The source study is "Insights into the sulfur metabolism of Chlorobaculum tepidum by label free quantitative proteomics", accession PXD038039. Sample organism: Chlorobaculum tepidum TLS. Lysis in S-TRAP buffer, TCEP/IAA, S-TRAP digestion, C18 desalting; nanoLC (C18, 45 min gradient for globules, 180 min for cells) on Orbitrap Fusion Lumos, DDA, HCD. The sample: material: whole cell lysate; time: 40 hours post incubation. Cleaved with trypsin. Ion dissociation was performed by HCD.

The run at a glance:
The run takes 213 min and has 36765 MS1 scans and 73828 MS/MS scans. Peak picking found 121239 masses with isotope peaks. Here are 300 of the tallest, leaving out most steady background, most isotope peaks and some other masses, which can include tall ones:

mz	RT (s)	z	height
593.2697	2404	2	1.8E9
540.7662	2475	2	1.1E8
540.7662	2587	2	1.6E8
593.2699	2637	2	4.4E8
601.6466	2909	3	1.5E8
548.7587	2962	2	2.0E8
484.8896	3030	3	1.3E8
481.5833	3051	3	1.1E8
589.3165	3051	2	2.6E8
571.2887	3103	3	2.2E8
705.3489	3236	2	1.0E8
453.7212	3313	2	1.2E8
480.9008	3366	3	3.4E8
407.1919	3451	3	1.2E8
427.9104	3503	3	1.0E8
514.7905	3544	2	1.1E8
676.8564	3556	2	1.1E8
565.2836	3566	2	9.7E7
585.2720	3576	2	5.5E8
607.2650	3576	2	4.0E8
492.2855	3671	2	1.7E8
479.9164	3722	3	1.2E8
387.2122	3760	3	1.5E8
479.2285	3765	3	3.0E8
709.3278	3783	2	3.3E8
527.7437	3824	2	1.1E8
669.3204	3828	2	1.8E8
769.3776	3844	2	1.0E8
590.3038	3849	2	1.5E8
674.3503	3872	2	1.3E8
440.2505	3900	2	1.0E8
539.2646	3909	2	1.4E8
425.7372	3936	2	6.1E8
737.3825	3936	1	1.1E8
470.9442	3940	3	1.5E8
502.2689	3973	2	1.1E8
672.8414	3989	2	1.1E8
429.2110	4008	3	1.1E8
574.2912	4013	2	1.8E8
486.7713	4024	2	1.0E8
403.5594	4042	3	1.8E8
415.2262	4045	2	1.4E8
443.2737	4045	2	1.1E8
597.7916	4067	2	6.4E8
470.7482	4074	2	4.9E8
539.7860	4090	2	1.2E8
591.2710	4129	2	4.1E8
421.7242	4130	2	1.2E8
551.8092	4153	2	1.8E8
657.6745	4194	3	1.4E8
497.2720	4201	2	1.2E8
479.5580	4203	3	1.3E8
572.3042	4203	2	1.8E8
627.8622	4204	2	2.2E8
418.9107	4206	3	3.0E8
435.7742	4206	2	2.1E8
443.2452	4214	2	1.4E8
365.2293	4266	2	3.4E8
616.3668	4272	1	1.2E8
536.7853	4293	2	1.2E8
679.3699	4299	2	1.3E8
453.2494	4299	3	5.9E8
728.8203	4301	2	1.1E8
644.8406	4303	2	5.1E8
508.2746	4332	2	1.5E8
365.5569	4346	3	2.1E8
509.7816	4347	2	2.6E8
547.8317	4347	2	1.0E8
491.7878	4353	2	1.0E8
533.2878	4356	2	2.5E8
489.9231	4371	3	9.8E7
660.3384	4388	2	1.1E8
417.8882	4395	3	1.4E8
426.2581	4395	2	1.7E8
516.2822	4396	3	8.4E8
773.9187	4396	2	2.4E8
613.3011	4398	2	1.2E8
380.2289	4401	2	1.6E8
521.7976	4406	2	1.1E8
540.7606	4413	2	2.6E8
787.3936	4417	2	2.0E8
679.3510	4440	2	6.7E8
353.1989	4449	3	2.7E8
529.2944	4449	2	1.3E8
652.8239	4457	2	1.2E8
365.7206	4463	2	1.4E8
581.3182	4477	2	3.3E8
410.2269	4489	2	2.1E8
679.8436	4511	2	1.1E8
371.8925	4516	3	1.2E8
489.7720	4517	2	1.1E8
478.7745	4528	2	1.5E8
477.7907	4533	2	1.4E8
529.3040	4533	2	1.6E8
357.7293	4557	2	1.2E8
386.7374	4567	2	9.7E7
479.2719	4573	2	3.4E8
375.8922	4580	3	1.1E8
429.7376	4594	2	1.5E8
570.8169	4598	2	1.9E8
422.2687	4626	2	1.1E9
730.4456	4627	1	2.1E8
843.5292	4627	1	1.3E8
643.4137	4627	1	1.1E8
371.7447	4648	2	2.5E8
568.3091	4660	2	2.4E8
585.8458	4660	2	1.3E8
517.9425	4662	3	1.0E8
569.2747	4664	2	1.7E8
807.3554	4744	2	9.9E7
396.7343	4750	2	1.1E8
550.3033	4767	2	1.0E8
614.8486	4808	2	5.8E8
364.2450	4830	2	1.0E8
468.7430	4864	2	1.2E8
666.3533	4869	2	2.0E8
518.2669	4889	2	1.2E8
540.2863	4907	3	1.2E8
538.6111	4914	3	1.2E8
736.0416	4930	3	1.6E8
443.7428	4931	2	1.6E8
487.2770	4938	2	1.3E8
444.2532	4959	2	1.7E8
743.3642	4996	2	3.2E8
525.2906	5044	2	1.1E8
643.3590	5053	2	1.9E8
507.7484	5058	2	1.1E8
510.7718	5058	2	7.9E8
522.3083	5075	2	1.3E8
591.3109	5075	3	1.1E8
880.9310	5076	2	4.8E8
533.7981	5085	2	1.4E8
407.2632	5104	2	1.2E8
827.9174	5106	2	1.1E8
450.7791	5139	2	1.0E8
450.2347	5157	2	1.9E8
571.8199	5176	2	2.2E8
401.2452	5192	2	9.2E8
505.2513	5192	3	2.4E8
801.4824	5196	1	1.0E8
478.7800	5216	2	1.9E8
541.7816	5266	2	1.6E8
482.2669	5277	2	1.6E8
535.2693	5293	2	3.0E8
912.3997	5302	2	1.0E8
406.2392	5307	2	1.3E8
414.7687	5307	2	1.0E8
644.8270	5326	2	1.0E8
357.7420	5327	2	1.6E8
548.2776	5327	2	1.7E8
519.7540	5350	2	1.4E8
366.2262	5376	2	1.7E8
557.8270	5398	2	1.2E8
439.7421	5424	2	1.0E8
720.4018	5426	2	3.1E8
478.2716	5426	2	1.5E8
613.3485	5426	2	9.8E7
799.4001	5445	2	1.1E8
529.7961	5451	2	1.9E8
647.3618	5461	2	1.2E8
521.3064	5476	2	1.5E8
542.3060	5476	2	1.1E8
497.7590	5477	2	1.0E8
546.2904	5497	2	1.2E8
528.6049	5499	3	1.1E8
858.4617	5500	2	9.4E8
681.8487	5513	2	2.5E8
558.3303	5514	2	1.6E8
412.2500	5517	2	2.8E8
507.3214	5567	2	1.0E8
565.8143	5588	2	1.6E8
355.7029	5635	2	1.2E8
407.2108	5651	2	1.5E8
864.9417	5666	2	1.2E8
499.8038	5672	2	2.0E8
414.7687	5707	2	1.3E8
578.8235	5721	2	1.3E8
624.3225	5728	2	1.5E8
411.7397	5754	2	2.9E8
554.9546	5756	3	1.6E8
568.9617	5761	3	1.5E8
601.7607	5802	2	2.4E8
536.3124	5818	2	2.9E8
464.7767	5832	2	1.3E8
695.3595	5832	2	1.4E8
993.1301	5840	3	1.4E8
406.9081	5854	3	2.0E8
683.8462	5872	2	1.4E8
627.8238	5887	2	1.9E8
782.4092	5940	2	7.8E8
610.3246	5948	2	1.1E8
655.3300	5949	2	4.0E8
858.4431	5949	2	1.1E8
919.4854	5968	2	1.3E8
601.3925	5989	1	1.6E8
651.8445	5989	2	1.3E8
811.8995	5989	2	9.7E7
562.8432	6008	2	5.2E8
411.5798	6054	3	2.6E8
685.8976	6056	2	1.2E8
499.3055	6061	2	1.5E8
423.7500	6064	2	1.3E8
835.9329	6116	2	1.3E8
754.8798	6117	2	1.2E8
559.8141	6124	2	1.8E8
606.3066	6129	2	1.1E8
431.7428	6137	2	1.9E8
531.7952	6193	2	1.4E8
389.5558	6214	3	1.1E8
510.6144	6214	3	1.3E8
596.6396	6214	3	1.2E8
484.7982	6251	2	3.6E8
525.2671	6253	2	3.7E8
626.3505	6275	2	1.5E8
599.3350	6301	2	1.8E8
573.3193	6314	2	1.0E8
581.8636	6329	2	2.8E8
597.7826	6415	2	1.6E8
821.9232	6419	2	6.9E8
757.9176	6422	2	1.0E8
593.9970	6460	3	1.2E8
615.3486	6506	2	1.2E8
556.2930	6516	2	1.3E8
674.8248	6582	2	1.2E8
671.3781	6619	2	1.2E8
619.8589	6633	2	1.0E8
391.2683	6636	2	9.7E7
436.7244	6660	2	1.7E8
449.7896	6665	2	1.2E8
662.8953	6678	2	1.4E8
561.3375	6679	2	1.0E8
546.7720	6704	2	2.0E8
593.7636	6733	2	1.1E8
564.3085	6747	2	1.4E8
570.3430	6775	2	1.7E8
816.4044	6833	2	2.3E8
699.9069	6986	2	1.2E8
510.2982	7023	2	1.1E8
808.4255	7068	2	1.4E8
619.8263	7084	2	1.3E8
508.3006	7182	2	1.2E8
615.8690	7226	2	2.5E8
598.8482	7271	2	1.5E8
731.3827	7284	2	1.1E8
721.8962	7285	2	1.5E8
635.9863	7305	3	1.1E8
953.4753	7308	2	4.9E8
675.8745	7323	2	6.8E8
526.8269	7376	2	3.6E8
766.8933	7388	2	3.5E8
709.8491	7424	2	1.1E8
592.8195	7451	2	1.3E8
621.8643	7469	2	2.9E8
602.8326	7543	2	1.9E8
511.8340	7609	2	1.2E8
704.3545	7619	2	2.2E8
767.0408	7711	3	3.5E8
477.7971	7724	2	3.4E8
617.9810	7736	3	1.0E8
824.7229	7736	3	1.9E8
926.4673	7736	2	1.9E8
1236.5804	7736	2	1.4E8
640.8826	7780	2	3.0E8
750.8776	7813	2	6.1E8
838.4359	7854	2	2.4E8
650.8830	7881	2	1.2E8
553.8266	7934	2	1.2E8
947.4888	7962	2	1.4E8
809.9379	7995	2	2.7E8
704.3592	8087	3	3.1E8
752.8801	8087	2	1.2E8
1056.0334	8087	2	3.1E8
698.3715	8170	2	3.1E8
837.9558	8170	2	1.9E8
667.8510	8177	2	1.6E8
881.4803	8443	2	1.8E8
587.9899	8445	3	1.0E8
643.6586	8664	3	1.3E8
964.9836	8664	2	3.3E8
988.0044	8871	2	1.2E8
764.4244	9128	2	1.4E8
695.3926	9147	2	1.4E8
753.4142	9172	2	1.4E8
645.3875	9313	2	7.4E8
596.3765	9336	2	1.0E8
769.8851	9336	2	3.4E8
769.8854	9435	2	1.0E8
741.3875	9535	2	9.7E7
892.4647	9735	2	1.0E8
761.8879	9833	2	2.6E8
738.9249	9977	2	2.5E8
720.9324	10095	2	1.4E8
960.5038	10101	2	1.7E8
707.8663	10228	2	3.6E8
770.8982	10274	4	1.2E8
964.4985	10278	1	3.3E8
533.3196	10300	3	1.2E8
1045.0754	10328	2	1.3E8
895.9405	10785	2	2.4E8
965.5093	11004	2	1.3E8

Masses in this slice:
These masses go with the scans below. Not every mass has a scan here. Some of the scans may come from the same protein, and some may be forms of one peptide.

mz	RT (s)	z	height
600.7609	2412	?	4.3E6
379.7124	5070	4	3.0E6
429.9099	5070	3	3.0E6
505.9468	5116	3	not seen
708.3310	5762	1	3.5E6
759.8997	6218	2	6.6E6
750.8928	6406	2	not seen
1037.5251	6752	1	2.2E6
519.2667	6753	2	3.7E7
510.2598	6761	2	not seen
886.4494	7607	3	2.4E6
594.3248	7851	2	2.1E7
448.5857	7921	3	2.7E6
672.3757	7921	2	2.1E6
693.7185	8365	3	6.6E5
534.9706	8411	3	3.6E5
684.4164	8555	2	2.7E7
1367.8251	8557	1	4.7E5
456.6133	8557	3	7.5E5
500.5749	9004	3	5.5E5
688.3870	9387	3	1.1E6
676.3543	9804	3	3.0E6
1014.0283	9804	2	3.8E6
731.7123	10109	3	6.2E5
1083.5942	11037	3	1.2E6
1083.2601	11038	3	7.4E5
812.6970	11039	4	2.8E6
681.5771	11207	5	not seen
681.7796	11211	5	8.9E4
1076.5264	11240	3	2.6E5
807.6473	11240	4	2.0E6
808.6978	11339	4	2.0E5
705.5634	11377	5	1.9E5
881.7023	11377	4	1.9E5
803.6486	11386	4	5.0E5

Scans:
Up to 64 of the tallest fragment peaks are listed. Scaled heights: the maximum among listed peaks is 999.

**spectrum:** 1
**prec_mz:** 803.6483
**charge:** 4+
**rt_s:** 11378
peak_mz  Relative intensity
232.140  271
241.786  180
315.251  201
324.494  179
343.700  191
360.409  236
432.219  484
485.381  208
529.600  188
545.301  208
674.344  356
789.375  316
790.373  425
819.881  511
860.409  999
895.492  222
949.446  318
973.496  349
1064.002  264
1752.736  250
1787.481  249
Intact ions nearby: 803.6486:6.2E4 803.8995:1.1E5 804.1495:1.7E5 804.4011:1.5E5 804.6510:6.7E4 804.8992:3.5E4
Rank 1: VEPAVYHMNEGHSAFLTLELLADELAEGR [very likely, 90%]
Protein: Glycogen phosphorylase family protein (CT1596, Q8KC30)
What each peak is: y2 232.140, y4 432.219, y5 545.301, y6 674.344, y7 789.375, y8 860.409, y9 973.496

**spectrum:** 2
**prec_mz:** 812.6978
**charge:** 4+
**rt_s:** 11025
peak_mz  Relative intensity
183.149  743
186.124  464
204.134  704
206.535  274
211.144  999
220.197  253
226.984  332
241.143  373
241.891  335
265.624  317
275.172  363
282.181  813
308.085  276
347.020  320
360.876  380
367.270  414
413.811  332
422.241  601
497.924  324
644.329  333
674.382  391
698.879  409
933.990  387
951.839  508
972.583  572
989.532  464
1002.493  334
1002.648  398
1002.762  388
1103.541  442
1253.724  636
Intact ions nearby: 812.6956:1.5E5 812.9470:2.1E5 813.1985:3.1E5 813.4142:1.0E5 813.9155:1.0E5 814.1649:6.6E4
Rank 1: APLIFQDLDRLNAIVNHPTM[Oxidation]PVQIIFAGK [very likely, 90%]
Protein: Glycogen phosphorylase family protein (CT1596, Q8KC30)
What each peak is: y2-H2O 186.124, y2 204.134, y3 275.172, b3 282.181, y4 422.241, b12++ 698.879, y25+++ 951.839, y9 972.583, y26+++ 989.532, y12-CH4SO 1253.724

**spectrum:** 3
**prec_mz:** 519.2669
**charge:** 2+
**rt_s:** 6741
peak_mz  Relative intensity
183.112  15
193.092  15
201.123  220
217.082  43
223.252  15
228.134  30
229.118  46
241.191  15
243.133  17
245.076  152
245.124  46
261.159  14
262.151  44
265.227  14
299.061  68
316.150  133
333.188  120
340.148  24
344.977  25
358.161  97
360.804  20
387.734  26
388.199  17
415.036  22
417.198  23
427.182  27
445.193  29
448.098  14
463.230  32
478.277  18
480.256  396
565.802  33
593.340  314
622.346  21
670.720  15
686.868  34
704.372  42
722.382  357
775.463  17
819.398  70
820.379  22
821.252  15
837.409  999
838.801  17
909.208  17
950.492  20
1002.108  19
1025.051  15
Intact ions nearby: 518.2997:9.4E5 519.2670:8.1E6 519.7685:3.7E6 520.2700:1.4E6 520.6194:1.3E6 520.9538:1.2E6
Rank 1: SLDELFASR [near certain, 99%]
Protein: Glycogen phosphorylase family protein (CT1596, Q8KC30)
What each peak is: b2-H2O 183.112, b2 201.123, DE-CO internal 217.082, LD internal 229.118, EL internal 243.133, DE internal 245.076, y2-NH3 245.124, LF internal 261.159, y2 262.151, b3 316.150, y3 333.188, LDE-H2O internal 340.148, LDE internal 358.161, a4 417.198, b4-H2O 427.182, b4 445.193, y4-NH3 463.230, y4 480.256, y5 593.340, y6-H2O 704.372, y6 722.382, y7-H2O 819.398, y7-NH3 820.379, y7 837.409, y8 950.492

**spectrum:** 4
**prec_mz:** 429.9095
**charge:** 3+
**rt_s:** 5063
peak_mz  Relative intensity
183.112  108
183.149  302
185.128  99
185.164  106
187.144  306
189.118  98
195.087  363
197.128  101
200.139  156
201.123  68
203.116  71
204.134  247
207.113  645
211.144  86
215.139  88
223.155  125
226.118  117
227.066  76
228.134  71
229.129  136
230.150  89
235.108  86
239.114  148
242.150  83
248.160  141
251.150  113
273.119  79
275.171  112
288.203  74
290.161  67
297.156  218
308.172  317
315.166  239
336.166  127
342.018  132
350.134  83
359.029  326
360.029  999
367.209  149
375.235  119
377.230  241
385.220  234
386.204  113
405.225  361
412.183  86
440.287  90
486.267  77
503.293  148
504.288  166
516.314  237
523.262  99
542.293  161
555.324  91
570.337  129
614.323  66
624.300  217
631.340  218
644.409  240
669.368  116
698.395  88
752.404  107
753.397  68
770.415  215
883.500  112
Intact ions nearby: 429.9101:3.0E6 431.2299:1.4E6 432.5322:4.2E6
Rank 1: PIGHITNGIHTK [near certain, 99%]
Protein: Glycogen phosphorylase family protein (CT1596, Q8KC30)
What each peak is: a2 183.149, b4++ 203.116, b2 211.144, y2-H2O 230.150, y2 248.160, y3-H2O 367.209, a4 377.230, y3 385.220, b4 405.225, y5 555.324, y6 669.368, y7-H2O 752.404, y7 770.415, y8 883.500

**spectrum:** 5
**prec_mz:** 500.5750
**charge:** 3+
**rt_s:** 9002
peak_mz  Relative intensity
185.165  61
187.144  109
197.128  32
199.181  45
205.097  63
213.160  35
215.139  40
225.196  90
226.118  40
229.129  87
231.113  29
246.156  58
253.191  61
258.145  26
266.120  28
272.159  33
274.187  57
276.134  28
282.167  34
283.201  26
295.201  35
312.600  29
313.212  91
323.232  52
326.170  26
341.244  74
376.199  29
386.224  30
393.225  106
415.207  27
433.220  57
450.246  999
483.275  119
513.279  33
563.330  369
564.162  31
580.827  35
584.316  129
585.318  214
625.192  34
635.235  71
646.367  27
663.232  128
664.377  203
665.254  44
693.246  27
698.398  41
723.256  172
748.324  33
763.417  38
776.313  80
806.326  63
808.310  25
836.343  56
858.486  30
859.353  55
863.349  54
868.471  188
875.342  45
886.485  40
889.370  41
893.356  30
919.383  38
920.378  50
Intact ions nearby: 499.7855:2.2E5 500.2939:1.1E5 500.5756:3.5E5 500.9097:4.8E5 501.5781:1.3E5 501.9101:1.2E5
Rank 1: SALSPDVLTIGFAR with an iron(III) ion in place of three protons (+52.911 Da) (unlocalised) [very likely, 90%]
Protein: Glycogen phosphorylase family protein (CT1596, Q8KC30)
What each peak is: VL-CO internal 185.165, LT-CO internal 187.144, LT-H2O internal 197.128, GF internal 205.097, VL internal 213.160, LT internal 215.139, y2-NH3 229.129, y2 246.156, b3 272.159, GFA internal 276.134, y5++ 282.167, y3-NH3 376.199, y3 393.225, y4-NH3 433.220, y4 450.246, y5 563.330, y6-H2O 646.367, y6 664.377, b7 723.256, b8 836.343

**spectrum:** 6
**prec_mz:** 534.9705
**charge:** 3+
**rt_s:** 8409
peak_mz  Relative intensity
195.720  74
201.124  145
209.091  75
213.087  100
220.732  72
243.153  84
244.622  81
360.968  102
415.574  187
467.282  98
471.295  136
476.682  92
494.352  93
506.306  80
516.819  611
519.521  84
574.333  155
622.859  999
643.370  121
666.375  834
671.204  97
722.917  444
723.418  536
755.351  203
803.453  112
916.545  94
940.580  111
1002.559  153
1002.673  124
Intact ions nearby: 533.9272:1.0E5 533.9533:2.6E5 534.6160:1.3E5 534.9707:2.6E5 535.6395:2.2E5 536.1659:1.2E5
Rank 1: SALSPDVLTIGFARR [very likely, 90%]
Protein: Glycogen phosphorylase family protein (CT1596, Q8KC30)
What each peak is: LS internal 201.124, PD internal 213.087, y8++ 467.282, y9++ 516.819, y10++ 574.333, y11++ 622.859, y12++ 666.375, y13++ 722.917, y13++ iso1 723.418, y7-NH3 803.453

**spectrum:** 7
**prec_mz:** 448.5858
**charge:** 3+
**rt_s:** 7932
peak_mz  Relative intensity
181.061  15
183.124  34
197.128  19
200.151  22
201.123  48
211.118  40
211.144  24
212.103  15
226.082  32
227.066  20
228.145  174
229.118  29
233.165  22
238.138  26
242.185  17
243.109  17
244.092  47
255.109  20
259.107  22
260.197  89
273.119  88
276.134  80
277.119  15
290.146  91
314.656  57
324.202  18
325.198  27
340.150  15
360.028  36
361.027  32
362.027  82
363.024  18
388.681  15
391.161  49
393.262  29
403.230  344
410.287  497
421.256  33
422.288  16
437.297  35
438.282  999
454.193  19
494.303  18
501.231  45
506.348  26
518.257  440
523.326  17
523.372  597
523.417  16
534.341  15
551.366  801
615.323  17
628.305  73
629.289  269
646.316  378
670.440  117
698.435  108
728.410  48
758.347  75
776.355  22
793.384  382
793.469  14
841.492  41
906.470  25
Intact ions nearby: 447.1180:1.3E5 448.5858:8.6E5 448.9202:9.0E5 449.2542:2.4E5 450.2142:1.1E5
Rank 1: RAPLIFQDLDR [near certain, 99%]
Protein: Glycogen phosphorylase family protein (CT1596, Q8KC30)
What each peak is: a2 200.151, DL-CO internal 201.123, b2-NH3 211.118, PL internal 211.144, b2 228.145, DL internal 229.118, QD internal 244.092, y2-NH3 273.119, FQ internal 276.134, y2 290.146, y5-H2O++ 314.656, b3 325.198, y6-NH3++ 388.681, FQD internal 391.161, y3 403.230, a4 410.287, b4-NH3 421.256, b4 438.282, y4-NH3 501.231, y4 518.257, a5 523.372, b5-NH3 534.341, b5 551.366, y5-H2O 628.305, y5-NH3 629.289, y5 646.316, a6 670.440, b6 698.435, y6-NH3 776.355, y6 793.384, y7 906.470

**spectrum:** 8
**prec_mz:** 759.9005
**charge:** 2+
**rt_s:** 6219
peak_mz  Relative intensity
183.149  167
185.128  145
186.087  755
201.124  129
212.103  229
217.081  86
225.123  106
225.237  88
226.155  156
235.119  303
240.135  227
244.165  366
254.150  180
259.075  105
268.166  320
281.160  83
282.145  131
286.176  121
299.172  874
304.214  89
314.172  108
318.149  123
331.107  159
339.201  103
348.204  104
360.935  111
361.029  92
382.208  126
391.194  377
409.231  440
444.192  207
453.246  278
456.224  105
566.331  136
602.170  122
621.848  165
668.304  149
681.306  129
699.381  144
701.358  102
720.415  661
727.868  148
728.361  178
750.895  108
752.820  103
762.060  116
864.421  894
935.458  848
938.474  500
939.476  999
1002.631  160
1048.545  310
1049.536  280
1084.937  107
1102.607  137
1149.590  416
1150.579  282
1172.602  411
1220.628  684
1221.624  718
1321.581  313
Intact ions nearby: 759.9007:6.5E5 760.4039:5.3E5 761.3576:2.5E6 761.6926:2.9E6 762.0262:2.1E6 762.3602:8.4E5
Rank 1: NAIATIAPVYNTDR [near certain, 99%]
Protein: Glycogen phosphorylase family protein (CT1596, Q8KC30)
What each peak is: b2 186.087, APV internal 268.166, b3-H2O 281.160, b3-NH3 282.145, IAT internal 286.176, b3 299.172, y3 391.194, b5-H2O 453.246, b6-H2O 566.331, y5 668.304, prec-H2O++ 750.895, y7 864.421, y8 935.458, y9 1048.545, y10 1149.590, y11 1220.628, y11 iso1 1221.624

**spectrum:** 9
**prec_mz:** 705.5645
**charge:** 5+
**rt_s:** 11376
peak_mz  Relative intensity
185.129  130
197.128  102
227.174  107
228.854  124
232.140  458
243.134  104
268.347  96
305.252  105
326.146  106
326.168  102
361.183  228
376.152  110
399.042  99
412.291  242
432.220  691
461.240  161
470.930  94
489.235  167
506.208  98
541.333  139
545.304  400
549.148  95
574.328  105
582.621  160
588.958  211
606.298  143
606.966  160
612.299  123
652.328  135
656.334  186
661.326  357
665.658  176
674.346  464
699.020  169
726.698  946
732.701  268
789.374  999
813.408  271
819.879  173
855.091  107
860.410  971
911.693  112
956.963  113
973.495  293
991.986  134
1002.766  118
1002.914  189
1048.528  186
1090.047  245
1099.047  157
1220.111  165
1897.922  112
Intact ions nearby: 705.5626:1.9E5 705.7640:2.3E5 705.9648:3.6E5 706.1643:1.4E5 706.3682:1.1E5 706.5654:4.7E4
Against scan 1, the neutral mass is about 312.22 Da heavier. Recurring here: that scan's y2, y4, y5, y6, y7, y8 and y9.
Rank 1: ALKVEPAVYHMNEGHSAFLTLELLADELAEGR [near certain, 99%]
Protein: Glycogen phosphorylase family protein (CT1596, Q8KC30)
What each peak is: b2 185.129, LL internal 227.174, y2 232.140, LE internal 243.134, VEP internal 326.168, y3 361.183, b4 412.291, y4 432.220, b5 541.333, y5 545.304, b17+++ 612.299, y6-H2O 656.334, b18+++ 661.326, y6 674.346, b19+++ 699.020, b20+++ 732.701, y7 789.374, b22+++ 813.408, y8 860.410, y9 973.495

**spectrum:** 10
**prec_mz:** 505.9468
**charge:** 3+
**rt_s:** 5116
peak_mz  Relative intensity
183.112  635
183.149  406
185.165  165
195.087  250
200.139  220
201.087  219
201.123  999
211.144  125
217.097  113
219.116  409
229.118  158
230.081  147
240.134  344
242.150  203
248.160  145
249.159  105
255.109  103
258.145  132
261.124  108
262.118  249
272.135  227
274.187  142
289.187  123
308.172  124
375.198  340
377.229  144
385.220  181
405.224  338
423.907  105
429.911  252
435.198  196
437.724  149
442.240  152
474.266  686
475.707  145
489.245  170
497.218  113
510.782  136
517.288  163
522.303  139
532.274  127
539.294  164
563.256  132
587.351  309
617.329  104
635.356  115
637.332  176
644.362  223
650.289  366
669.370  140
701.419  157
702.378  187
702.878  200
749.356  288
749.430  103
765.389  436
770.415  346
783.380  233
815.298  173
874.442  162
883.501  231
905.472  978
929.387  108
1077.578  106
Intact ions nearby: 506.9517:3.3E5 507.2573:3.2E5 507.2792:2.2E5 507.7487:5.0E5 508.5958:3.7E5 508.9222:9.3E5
Against scan 4, this peptide measures about 228.11 Da heavier. The peaks in common include that scan's y2, y3, y6, y7 and y8.
Rank 1: EVPIGHITNGIHTK [near certain, 98%]
Protein: Glycogen phosphorylase family protein (CT1596, Q8KC30)
What each peak is: a2 201.123, b2 229.118, y2 248.160, y3 385.220, y12+++ 429.911, y9++ 510.782, y10++ 539.294, y12-H2O++ 635.356, y12++ 644.362, y6 669.370, y7 770.415, y8 883.501, y10 1077.578

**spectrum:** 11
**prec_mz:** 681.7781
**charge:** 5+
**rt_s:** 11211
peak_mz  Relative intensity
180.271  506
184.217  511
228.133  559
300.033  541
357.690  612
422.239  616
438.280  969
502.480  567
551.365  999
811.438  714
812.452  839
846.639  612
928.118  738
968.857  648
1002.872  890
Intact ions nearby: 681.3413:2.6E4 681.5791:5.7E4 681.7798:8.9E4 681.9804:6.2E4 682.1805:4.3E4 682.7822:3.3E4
Rank 1: RAPLIFQDLDRLNAIVNHPTM[Oxidation]PVQIIFAGK via the M+1 peak [toss-up, 45%] or RAPLIFQDLDRLNAIVN[Deamidated]HPTM[Oxidation]PVQIIFAGK [long shot, 10%]
Deamidation and a 13C precursor both add about 1 Da.
Protein: Glycogen phosphorylase family protein (CT1596, Q8KC30), if the peptide is right
What each peak is for the first candidate: LN internal 228.133, y4 422.239, b4 438.280, b5 551.365, b21+++ 811.438, b14++ 812.452

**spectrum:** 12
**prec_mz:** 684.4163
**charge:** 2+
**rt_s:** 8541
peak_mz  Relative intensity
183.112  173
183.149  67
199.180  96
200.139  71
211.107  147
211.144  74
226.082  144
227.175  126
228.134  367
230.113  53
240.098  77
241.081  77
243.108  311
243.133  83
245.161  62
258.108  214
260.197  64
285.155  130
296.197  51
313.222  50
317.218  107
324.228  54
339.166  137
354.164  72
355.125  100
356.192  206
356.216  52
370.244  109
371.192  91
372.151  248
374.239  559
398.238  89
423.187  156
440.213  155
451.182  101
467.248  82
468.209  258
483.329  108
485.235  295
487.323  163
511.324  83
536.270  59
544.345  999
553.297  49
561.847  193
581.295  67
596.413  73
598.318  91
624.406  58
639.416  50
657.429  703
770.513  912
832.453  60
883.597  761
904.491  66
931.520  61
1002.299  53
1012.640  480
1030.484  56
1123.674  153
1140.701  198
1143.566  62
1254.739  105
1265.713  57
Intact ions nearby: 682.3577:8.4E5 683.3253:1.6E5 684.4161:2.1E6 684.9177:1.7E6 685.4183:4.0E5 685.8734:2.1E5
Rank 1: INQEILLGIGGIK [near certain, 99%]
Protein: Glycogen phosphorylase family protein (CT1596, Q8KC30)
What each peak is: IL-CO internal 199.180, a2 200.139, b2-NH3 211.107, IL internal 227.175, b2 228.134, QE-CO internal 230.113, QE-H2O internal 240.098, NQ internal 243.108, EI internal 243.133, QE internal 258.108, y2 260.197, GIGG internal 285.155, y3 317.218, b3-NH3 339.166, b3 356.192, EIL internal 356.216, QEI internal 371.192, NQE internal 372.151, y4 374.239, b4-NH3 468.209, b4 485.235, y5 487.323, y6 544.345, y11-H2O++ 561.847, b5-NH3 581.295, b5 598.318, y7 657.429, y8 770.513, y9 883.597, y10 1012.640, y11-NH3 1123.674, y11 1140.701, y12 1254.739

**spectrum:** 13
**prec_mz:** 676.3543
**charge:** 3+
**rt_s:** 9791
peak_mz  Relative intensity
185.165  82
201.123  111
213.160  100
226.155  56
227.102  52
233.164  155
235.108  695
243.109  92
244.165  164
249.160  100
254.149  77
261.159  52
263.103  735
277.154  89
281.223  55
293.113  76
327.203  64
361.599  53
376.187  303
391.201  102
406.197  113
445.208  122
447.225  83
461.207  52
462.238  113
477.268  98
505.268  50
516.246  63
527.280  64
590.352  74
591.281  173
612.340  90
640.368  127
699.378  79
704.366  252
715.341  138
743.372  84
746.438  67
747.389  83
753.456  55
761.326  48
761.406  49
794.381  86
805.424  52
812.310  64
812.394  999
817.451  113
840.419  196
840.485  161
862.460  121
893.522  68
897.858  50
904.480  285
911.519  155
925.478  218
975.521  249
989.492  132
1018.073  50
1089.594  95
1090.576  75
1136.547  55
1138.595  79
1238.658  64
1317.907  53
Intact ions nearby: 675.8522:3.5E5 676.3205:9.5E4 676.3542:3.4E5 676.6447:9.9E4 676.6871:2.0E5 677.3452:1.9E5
Rank 1: LYEVLENQIIPTFYER [near certain, 99%]
Protein: Glycogen phosphorylase family protein (CT1596, Q8KC30)
What each peak is: a2 249.160, b2 277.154, b3 406.197, a4 477.268, b4 505.268, y5 715.341, b6 747.389, y6-H2O 794.381, y6 812.394, y7 925.478, b8 989.492

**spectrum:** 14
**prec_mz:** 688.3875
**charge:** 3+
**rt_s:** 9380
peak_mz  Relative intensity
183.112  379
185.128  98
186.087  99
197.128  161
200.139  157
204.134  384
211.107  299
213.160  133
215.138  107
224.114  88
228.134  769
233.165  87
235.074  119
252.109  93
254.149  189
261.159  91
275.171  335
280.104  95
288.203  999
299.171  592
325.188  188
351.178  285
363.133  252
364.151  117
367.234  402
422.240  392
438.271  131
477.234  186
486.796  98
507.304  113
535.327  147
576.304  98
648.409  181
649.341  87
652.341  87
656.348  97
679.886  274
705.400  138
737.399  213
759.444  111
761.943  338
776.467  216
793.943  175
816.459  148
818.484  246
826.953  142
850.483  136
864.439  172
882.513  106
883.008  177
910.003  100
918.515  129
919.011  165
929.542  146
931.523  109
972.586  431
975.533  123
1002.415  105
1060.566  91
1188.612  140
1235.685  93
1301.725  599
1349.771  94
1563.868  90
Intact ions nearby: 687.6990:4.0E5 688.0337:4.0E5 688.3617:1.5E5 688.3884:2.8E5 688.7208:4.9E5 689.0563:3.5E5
Against scan 2, this peptide measures about 1184.62 Da lighter. Recurring here: scan 2's y2, y3, y4 and y9.
Rank 1: LNAIVNHPTMPVQIIFAGK [near certain, 99%]
Protein: Glycogen phosphorylase family protein (CT1596, Q8KC30)
What each peak is: AI internal 185.128, NA internal 186.087, PV internal 197.128, a2 200.139, y2 204.134, b2-NH3 211.107, IV internal 213.160, NH-CO internal 224.114, b2 228.134, IF-CO internal 233.165, NH internal 252.109, IF internal 261.159, y3 275.171, b3 299.171, PVQ internal 325.188, VNH internal 351.178, y4 422.240, y8++ 438.271, y9++ 486.796, y5 535.327, y6 648.409, y7-NH3 759.444, y7 776.467, y17-NH3++ 910.003, y17++ 918.515, y17++ iso1 919.011, y9 972.586, y18++ 975.533, b11 1188.612, y12 1301.725

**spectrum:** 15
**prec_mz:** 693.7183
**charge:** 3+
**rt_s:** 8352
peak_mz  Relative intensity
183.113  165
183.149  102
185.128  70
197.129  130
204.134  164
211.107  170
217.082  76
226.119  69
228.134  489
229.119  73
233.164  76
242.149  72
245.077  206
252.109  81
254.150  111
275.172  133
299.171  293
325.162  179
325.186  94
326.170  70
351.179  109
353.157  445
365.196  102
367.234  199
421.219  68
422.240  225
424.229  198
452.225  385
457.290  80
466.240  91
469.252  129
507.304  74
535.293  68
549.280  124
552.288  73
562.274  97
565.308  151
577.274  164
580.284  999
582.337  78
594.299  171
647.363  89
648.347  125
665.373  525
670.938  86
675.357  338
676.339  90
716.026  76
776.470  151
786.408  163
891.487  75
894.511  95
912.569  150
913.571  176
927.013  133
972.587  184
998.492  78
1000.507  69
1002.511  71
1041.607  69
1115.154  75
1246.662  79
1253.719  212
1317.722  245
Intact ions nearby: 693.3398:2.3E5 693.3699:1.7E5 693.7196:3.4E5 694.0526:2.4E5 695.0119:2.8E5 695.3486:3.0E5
Against scan 14, the neutral mass is about 15.99 Da heavier. Shared peaks include scan 14's b2, b3, y2, y3, y4, y7 and y9. Moved by the same mass: that scan's y12 to 1317.722.
Rank 1: LNAIVNHPTM[Oxidation]PVQIIFAGK [very likely, 90%]
Protein: Glycogen phosphorylase family protein (CT1596, Q8KC30)
What each peak is: y2 204.134, b2-NH3 211.107, b2 228.134, y3 275.172, b3 299.171, PVQ internal 325.186, VNH internal 351.179, y4 422.240, b11-NH3++ 594.299, y7 776.470, y9 972.587, y12-CH4SO 1253.719, y12 1317.722

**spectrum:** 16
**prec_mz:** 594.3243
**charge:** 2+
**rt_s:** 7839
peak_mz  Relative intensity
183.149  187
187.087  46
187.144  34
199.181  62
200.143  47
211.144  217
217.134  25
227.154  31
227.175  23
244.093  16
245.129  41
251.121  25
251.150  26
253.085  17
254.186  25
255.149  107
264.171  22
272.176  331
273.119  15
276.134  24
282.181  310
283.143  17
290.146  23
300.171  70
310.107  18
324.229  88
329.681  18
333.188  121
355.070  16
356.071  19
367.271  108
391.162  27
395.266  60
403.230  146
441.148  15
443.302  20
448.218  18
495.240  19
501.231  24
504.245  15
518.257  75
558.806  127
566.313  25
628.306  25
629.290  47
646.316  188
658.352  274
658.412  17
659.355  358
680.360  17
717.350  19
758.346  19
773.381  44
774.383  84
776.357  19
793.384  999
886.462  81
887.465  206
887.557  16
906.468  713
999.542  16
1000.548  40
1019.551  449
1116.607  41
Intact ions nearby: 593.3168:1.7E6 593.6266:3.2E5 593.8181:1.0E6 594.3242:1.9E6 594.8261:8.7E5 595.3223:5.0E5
Compared with scan 7, the neutral mass is about 156.10 Da lighter. The peaks in common include scan 7's y2, y3, y4, y5, y6 and y7. Shifted by that mass: scan 7's b4 to 282.181 (b3 here), b5 to 395.266 (b4 here).
Rank 1: APLIFQDLDR [near certain, 99%]
Protein: Glycogen phosphorylase family protein (CT1596, Q8KC30)
What each peak is: PL-CO internal 183.149, LI-CO internal 199.181, PL internal 211.144, LI internal 227.175, QD internal 244.093, a3 254.186, b3-H2O 264.171, y2-NH3 273.119, FQ internal 276.134, b3 282.181, y2 290.146, PLI internal 324.229, a4 367.271, FQD internal 391.162, b4 395.266, y3 403.230, y4-NH3 501.231, IFQD internal 504.245, y4 518.257, y9++ 558.806, y5-H2O 628.306, y5-NH3 629.290, y5 646.316, y6-NH3 776.357, y6 793.384, y7 906.468, y8 1019.551, y9 1116.607
Probable second peptide in the scan: WIIDPIDGTR (2+), giving b2 300.171, y3 333.188, y4 448.218, y6 658.352, y7 773.381, y8 886.462, y9 999.542

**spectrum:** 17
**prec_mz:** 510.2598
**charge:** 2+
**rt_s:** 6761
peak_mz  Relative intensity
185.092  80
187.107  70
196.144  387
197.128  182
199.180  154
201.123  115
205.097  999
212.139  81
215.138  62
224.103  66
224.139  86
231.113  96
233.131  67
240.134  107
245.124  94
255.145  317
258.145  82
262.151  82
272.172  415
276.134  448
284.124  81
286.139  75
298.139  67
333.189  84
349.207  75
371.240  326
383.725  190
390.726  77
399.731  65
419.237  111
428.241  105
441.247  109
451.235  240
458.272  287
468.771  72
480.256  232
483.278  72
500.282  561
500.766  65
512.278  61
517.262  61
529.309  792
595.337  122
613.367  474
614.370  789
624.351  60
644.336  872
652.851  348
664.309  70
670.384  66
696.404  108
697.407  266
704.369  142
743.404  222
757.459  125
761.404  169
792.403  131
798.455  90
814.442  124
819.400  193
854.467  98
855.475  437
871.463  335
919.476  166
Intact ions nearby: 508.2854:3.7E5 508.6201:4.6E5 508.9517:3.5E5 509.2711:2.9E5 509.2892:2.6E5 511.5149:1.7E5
Rank 1: SLDE[Dehydrated]LFASR [long shot, 20%] or SLD[Dehydrated]ELFASR [long shot, 15%]
Localization is not certain.
Protein: Glycogen phosphorylase family protein (CT1596, Q8KC30), if the peptide is right
What each peak is for the first candidate: b2 201.123, y2-NH3 245.124, y2 262.151, b3-H2O 298.139, y3 333.189, y4 480.256, y6 704.369, y7 819.400

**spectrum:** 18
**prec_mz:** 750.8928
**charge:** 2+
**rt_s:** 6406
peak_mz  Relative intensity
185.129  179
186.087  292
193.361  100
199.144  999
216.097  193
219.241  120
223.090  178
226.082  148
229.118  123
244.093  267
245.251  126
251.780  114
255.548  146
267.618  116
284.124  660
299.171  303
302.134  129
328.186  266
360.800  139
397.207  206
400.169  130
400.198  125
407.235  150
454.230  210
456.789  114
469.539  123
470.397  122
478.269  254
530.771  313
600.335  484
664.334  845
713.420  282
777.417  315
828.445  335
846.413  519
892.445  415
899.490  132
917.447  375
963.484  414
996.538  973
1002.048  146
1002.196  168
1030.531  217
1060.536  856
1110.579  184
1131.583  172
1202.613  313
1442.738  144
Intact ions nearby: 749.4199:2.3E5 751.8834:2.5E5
Rank 1: no peptide assigned

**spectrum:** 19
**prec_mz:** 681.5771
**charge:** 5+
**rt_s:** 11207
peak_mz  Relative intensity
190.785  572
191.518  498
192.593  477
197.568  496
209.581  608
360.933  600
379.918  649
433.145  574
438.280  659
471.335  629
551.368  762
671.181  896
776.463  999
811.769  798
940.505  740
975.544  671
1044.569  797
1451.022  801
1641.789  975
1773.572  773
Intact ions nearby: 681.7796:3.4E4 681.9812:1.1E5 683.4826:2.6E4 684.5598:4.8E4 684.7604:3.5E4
Rank 1: RAPLIFQDLDRLNAIVNHPTM[Oxidation]PVQIIFAGK [toss-up, 60%]
Protein: Glycogen phosphorylase family protein (CT1596, Q8KC30), if the peptide is right
What each peak is: b4 438.280, b5 551.368, y7 776.463, b17++ 975.544

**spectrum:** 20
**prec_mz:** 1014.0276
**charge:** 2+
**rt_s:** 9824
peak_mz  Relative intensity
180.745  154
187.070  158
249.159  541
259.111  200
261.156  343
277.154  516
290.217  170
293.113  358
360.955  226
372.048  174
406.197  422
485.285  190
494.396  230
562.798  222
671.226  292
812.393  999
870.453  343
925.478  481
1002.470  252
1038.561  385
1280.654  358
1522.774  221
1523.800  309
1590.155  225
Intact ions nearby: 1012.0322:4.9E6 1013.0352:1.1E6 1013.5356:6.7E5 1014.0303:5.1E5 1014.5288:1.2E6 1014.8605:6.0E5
The same neutral mass as scan 13, at another charge. Recurring here: scan 13's b2, b3, y6 and y7.
Rank 1: LYEVLENQIIPTFYER [very likely, 90%]
Protein: Glycogen phosphorylase family protein (CT1596, Q8KC30)
What each peak is: a2 249.159, b2 277.154, YE internal 293.113, b3 406.197, y6 812.393, y7 925.478, y8 1038.561, y10 1280.654

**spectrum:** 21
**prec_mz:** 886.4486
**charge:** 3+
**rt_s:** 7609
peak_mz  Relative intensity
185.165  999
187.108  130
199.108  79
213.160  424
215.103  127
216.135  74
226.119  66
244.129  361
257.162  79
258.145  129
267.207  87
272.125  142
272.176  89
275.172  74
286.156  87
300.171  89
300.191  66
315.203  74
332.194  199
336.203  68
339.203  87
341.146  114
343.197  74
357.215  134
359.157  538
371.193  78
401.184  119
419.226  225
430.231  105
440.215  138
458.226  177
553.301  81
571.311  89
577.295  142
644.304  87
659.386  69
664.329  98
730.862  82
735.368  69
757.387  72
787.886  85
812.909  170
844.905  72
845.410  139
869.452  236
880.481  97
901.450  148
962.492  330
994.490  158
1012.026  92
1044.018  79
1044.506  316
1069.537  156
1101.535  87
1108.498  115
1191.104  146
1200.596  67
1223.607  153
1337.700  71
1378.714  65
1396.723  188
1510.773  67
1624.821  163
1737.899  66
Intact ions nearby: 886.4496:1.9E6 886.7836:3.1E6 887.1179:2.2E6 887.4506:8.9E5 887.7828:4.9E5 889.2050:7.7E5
Rank 1: LVSGVDVWLNNPVRPM[Oxidation]EASGTSGQK [near certain, 99%]
Protein: Glycogen phosphorylase family protein (CT1596, Q8KC30)
What each peak is: a2 185.165, VS internal 187.108, b2 213.160, VD internal 215.103, VSG-H2O internal 226.119, VSG internal 244.129, y2-H2O 257.162, y2-NH3 258.145, GVD internal 272.125, WL-CO internal 272.176, y2 275.172, VW internal 286.156, WL internal 300.171, b3 300.191, y3 332.194, b4-H2O 339.203, VSGV internal 343.197, b4 357.215, SGVD internal 359.157, GVDV internal 371.193, DVW internal 401.184, y4 419.226, b6-H2O 553.301, b6 571.311, y6 577.295, y7 664.329, y14++ 730.862, y8 735.368, y15++ 787.886, y16-CH4SO++ 812.909, y16++ 844.905, y16++ iso1 845.410, y17-CH4SO++ 869.452, y17++ 901.450, y18-CH4SO++ 962.492, y18++ 994.490, y19-CH4SO++ 1012.026, y19++ 1044.018, y11-CH4SO 1044.506, b20++ 1069.537, y20++ 1101.535, y11 1108.498, y12-CH4SO 1200.596, y14-CH4SO 1396.723, y15-CH4SO 1510.773, y17-CH4SO 1737.899

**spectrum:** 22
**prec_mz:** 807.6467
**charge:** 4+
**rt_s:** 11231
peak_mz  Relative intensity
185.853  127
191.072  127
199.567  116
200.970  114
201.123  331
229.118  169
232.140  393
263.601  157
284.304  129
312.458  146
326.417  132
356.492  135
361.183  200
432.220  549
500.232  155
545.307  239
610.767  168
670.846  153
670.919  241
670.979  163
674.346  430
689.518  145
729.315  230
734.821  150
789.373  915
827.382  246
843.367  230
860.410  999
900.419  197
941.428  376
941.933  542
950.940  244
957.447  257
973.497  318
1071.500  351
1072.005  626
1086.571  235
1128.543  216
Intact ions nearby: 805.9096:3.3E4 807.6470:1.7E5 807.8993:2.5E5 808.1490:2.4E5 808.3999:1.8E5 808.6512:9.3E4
Compared with scan 1, this peptide measures about 15.99 Da heavier. Shared peaks include scan 1's y2, y4, y5, y6, y7, y8 and y9.
Rank 1: VEPAVYHM[Oxidation]NEGHSAFLTLELLADELAEGR [very likely, 90%]
Protein: Glycogen phosphorylase family protein (CT1596, Q8KC30)
What each peak is: a2 201.123, b2 229.118, y2 232.140, y3 361.183, y4 432.220, y5 545.307, y6 674.346, y7 789.373, b15++ 843.367, y8 860.410, b17-H2O++ 941.428, b17-NH3++ 941.933, y9 973.497, b19++ 1071.500, b19++ iso1 1072.005, y10 1086.571

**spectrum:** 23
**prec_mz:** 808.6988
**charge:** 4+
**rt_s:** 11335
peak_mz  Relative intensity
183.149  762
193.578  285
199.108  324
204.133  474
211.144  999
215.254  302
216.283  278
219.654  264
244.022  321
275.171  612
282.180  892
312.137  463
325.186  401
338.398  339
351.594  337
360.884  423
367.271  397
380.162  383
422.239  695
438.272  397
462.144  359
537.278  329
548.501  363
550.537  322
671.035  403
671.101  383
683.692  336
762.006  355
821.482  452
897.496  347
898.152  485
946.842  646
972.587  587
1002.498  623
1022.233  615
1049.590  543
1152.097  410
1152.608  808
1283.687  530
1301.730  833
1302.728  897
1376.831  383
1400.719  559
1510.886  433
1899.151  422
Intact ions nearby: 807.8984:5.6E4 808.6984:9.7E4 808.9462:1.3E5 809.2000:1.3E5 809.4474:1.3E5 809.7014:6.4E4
Against scan 2, the neutral mass is about 16.00 Da lighter. The peaks in common include that scan's b3, y2, y3, y4 and y9.
Rank 1: APLIFQDLDRLNAIVNHPTMPVQIIFAGK [very likely, 90%]
Protein: Glycogen phosphorylase family protein (CT1596, Q8KC30)
What each peak is: y2 204.133, y3 275.171, b3 282.180, PVQ internal 325.186, y4 422.239, y8++ 438.272, b16++ 897.496, y9 972.587, b10-NH3 1152.608, b23-H2O++ 1283.687, y12 1301.730, y12 iso1 1302.728

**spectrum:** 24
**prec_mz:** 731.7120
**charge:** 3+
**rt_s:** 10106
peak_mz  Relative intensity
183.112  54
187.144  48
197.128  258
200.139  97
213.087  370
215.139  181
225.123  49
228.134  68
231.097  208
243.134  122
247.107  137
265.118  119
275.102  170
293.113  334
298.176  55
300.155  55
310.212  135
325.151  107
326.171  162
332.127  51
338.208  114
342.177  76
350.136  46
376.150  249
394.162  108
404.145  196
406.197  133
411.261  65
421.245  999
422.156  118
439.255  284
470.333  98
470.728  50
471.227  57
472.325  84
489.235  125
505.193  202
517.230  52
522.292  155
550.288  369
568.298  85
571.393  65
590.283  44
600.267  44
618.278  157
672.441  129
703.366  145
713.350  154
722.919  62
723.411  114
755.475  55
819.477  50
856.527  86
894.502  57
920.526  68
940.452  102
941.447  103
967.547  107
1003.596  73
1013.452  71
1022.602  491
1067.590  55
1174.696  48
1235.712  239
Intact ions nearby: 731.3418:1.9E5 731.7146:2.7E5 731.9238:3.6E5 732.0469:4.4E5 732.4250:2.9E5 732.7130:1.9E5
Rank 1: LGAENPADTSGLFTM[Oxidation]TVLALR [very likely, 90%]
Protein: Glycogen phosphorylase family protein (CT1596, Q8KC30)
What each peak is: y4 472.325, y5 571.393, y6 672.441, y7-CH4SO 755.475, y7 819.477, y8-CH4SO 856.527, y8 920.526, y9-CH4SO 1003.596, b11 1013.452, y9 1067.590

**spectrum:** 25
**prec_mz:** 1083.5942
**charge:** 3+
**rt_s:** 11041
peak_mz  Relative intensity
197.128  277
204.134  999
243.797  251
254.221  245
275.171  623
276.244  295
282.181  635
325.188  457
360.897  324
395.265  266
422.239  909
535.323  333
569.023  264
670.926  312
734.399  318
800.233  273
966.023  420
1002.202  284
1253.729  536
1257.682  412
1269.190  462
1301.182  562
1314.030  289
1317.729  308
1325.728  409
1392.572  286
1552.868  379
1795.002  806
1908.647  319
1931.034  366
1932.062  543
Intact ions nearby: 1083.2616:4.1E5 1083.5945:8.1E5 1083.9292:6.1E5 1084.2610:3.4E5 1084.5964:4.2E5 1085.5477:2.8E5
Rank 1: APLIFQDLDRLNAIVNHPTM[Oxidation]PVQIIFAGK via the M+1 peak [very likely, 90%]
Protein: Glycogen phosphorylase family protein (CT1596, Q8KC30)
What each peak is: y2 204.134, y3 275.171, b3 282.181, PVQ internal 325.188, b4 395.265, y4 422.239, y5 535.323, b13++ 734.399, b17++ 966.023, y12-CH4SO 1253.729, y12 1317.729, b17 1931.034

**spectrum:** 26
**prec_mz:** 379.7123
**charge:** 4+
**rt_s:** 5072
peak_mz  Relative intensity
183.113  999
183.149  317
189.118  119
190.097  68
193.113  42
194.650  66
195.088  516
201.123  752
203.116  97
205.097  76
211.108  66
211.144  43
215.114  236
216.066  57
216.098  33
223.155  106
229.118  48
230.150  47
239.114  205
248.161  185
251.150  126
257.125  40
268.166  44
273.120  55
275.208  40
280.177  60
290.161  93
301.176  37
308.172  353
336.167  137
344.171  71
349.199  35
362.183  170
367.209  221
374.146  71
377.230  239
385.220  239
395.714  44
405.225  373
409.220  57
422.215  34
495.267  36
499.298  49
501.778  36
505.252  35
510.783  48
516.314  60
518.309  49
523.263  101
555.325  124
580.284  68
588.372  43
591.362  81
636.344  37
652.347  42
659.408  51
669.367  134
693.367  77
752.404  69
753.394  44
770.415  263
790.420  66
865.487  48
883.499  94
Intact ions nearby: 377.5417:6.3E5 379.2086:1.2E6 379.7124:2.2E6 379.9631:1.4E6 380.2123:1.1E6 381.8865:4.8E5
Same neutral mass as scan 10, in a different charge state. Shared peaks include scan 10's b2, y2, y3, y6, y7, y8 and y9++.
Rank 1: EVPIGHITNGIHTK [near certain, 99%]
Protein: Glycogen phosphorylase family protein (CT1596, Q8KC30)
What each peak is: y3++ 193.113, a2 201.123, b2-H2O 211.108, b2 229.118, y2-H2O 230.150, y2 248.161, PIG internal 268.166, TNG internal 273.120, IGH internal 308.172, y3-H2O 367.209, y3 385.220, PIGH internal 405.225, GHIT internal 409.220, NGIH internal 422.215, y9-H2O++ 501.778, y9++ 510.783, PIGHI internal 518.309, y5 555.325, y6-NH3 652.347, y6 669.367, y7-H2O 752.404, y7-NH3 753.394, y7 770.415, y8-H2O 865.487, y8 883.499

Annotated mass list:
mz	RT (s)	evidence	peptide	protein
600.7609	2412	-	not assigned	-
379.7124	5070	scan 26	EVPIGHITNGIHTK	Glycogen phosphorylase family protein (Q8KC30)
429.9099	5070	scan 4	PIGHITNGIHTK	Glycogen phosphorylase family protein (Q8KC30)
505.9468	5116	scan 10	EVPIGHITNGIHTK	Glycogen phosphorylase family protein (Q8KC30)
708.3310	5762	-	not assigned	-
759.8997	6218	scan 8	NAIATIAPVYNTDR	Glycogen phosphorylase family protein (Q8KC30)
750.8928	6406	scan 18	not assigned	-
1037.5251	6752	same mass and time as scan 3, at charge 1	SLDELFASR	Glycogen phosphorylase family protein (Q8KC30)
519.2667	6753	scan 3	SLDELFASR	Glycogen phosphorylase family protein (Q8KC30)
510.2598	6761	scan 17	SLDE[Dehydrated]LFASR (only a guess)	Glycogen phosphorylase family protein (Q8KC30), if the peptide is right
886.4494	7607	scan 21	LVSGVDVWLNNPVRPM[Oxidation]EASGTSGQK	Glycogen phosphorylase family protein (Q8KC30)
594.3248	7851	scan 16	APLIFQDLDR	Glycogen phosphorylase family protein (Q8KC30)
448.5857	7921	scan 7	RAPLIFQDLDR	Glycogen phosphorylase family protein (Q8KC30)
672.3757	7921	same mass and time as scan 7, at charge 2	RAPLIFQDLDR	Glycogen phosphorylase family protein (Q8KC30)
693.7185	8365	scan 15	LNAIVNHPTM[Oxidation]PVQIIFAGK	Glycogen phosphorylase family protein (Q8KC30)
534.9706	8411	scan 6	SALSPDVLTIGFARR	Glycogen phosphorylase family protein (Q8KC30)
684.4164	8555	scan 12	INQEILLGIGGIK	Glycogen phosphorylase family protein (Q8KC30)
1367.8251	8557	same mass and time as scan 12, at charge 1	INQEILLGIGGIK	Glycogen phosphorylase family protein (Q8KC30)
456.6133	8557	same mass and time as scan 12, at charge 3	INQEILLGIGGIK	Glycogen phosphorylase family protein (Q8KC30)
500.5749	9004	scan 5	SALSPDVLTIGFAR plus an iron(III) ion in place of three protons (+52.911 Da), site not determined	Glycogen phosphorylase family protein (Q8KC30)
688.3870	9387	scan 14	LNAIVNHPTMPVQIIFAGK	Glycogen phosphorylase family protein (Q8KC30)
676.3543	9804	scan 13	LYEVLENQIIPTFYER	Glycogen phosphorylase family protein (Q8KC30)
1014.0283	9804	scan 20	LYEVLENQIIPTFYER	Glycogen phosphorylase family protein (Q8KC30)
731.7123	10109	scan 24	LGAENPADTSGLFTM[Oxidation]TVLALR	Glycogen phosphorylase family protein (Q8KC30)
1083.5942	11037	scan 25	APLIFQDLDRLNAIVNHPTM[Oxidation]PVQIIFAGK via the M+1 peak	Glycogen phosphorylase family protein (Q8KC30)
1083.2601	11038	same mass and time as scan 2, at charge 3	APLIFQDLDRLNAIVNHPTM[Oxidation]PVQIIFAGK	Glycogen phosphorylase family protein (Q8KC30)
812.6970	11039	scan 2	APLIFQDLDRLNAIVNHPTM[Oxidation]PVQIIFAGK	Glycogen phosphorylase family protein (Q8KC30)
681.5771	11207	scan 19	RAPLIFQDLDRLNAIVNHPTM[Oxidation]PVQIIFAGK (uncertain)	Glycogen phosphorylase family protein (Q8KC30), if the peptide is right
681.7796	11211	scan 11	RAPLIFQDLDRLNAIVNHPTM[Oxidation]PVQIIFAGK via the M+1 peak (only a guess)	Glycogen phosphorylase family protein (Q8KC30), if the peptide is right
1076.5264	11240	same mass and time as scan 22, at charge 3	VEPAVYHM[Oxidation]NEGHSAFLTLELLADELAEGR	Glycogen phosphorylase family protein (Q8KC30)
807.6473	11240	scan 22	VEPAVYHM[Oxidation]NEGHSAFLTLELLADELAEGR	Glycogen phosphorylase family protein (Q8KC30)
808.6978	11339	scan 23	APLIFQDLDRLNAIVNHPTMPVQIIFAGK	Glycogen phosphorylase family protein (Q8KC30)
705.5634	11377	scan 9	ALKVEPAVYHMNEGHSAFLTLELLADELAEGR	Glycogen phosphorylase family protein (Q8KC30)
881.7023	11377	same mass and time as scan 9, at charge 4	ALKVEPAVYHMNEGHSAFLTLELLADELAEGR	Glycogen phosphorylase family protein (Q8KC30)
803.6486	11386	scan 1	VEPAVYHMNEGHSAFLTLELLADELAEGR	Glycogen phosphorylase family protein (Q8KC30)

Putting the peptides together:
- Scans 1, 2, 3, 4, 5, 6, 7, 8, 9, 10, 12, 13, 14, 15, 16, 20, 21, 22, 23, 24, 25 and 26: 16 peptides of Glycogen phosphorylase family protein (CT1596, Q8KC30). These scans cover residues 236-248, 252-283, 337-357, 388-401, 418-426, 485-499, 505-534, 576-600, 648-663 and 678-691 of its 707 residues. Scans 11, 17 and 19 may belong here too.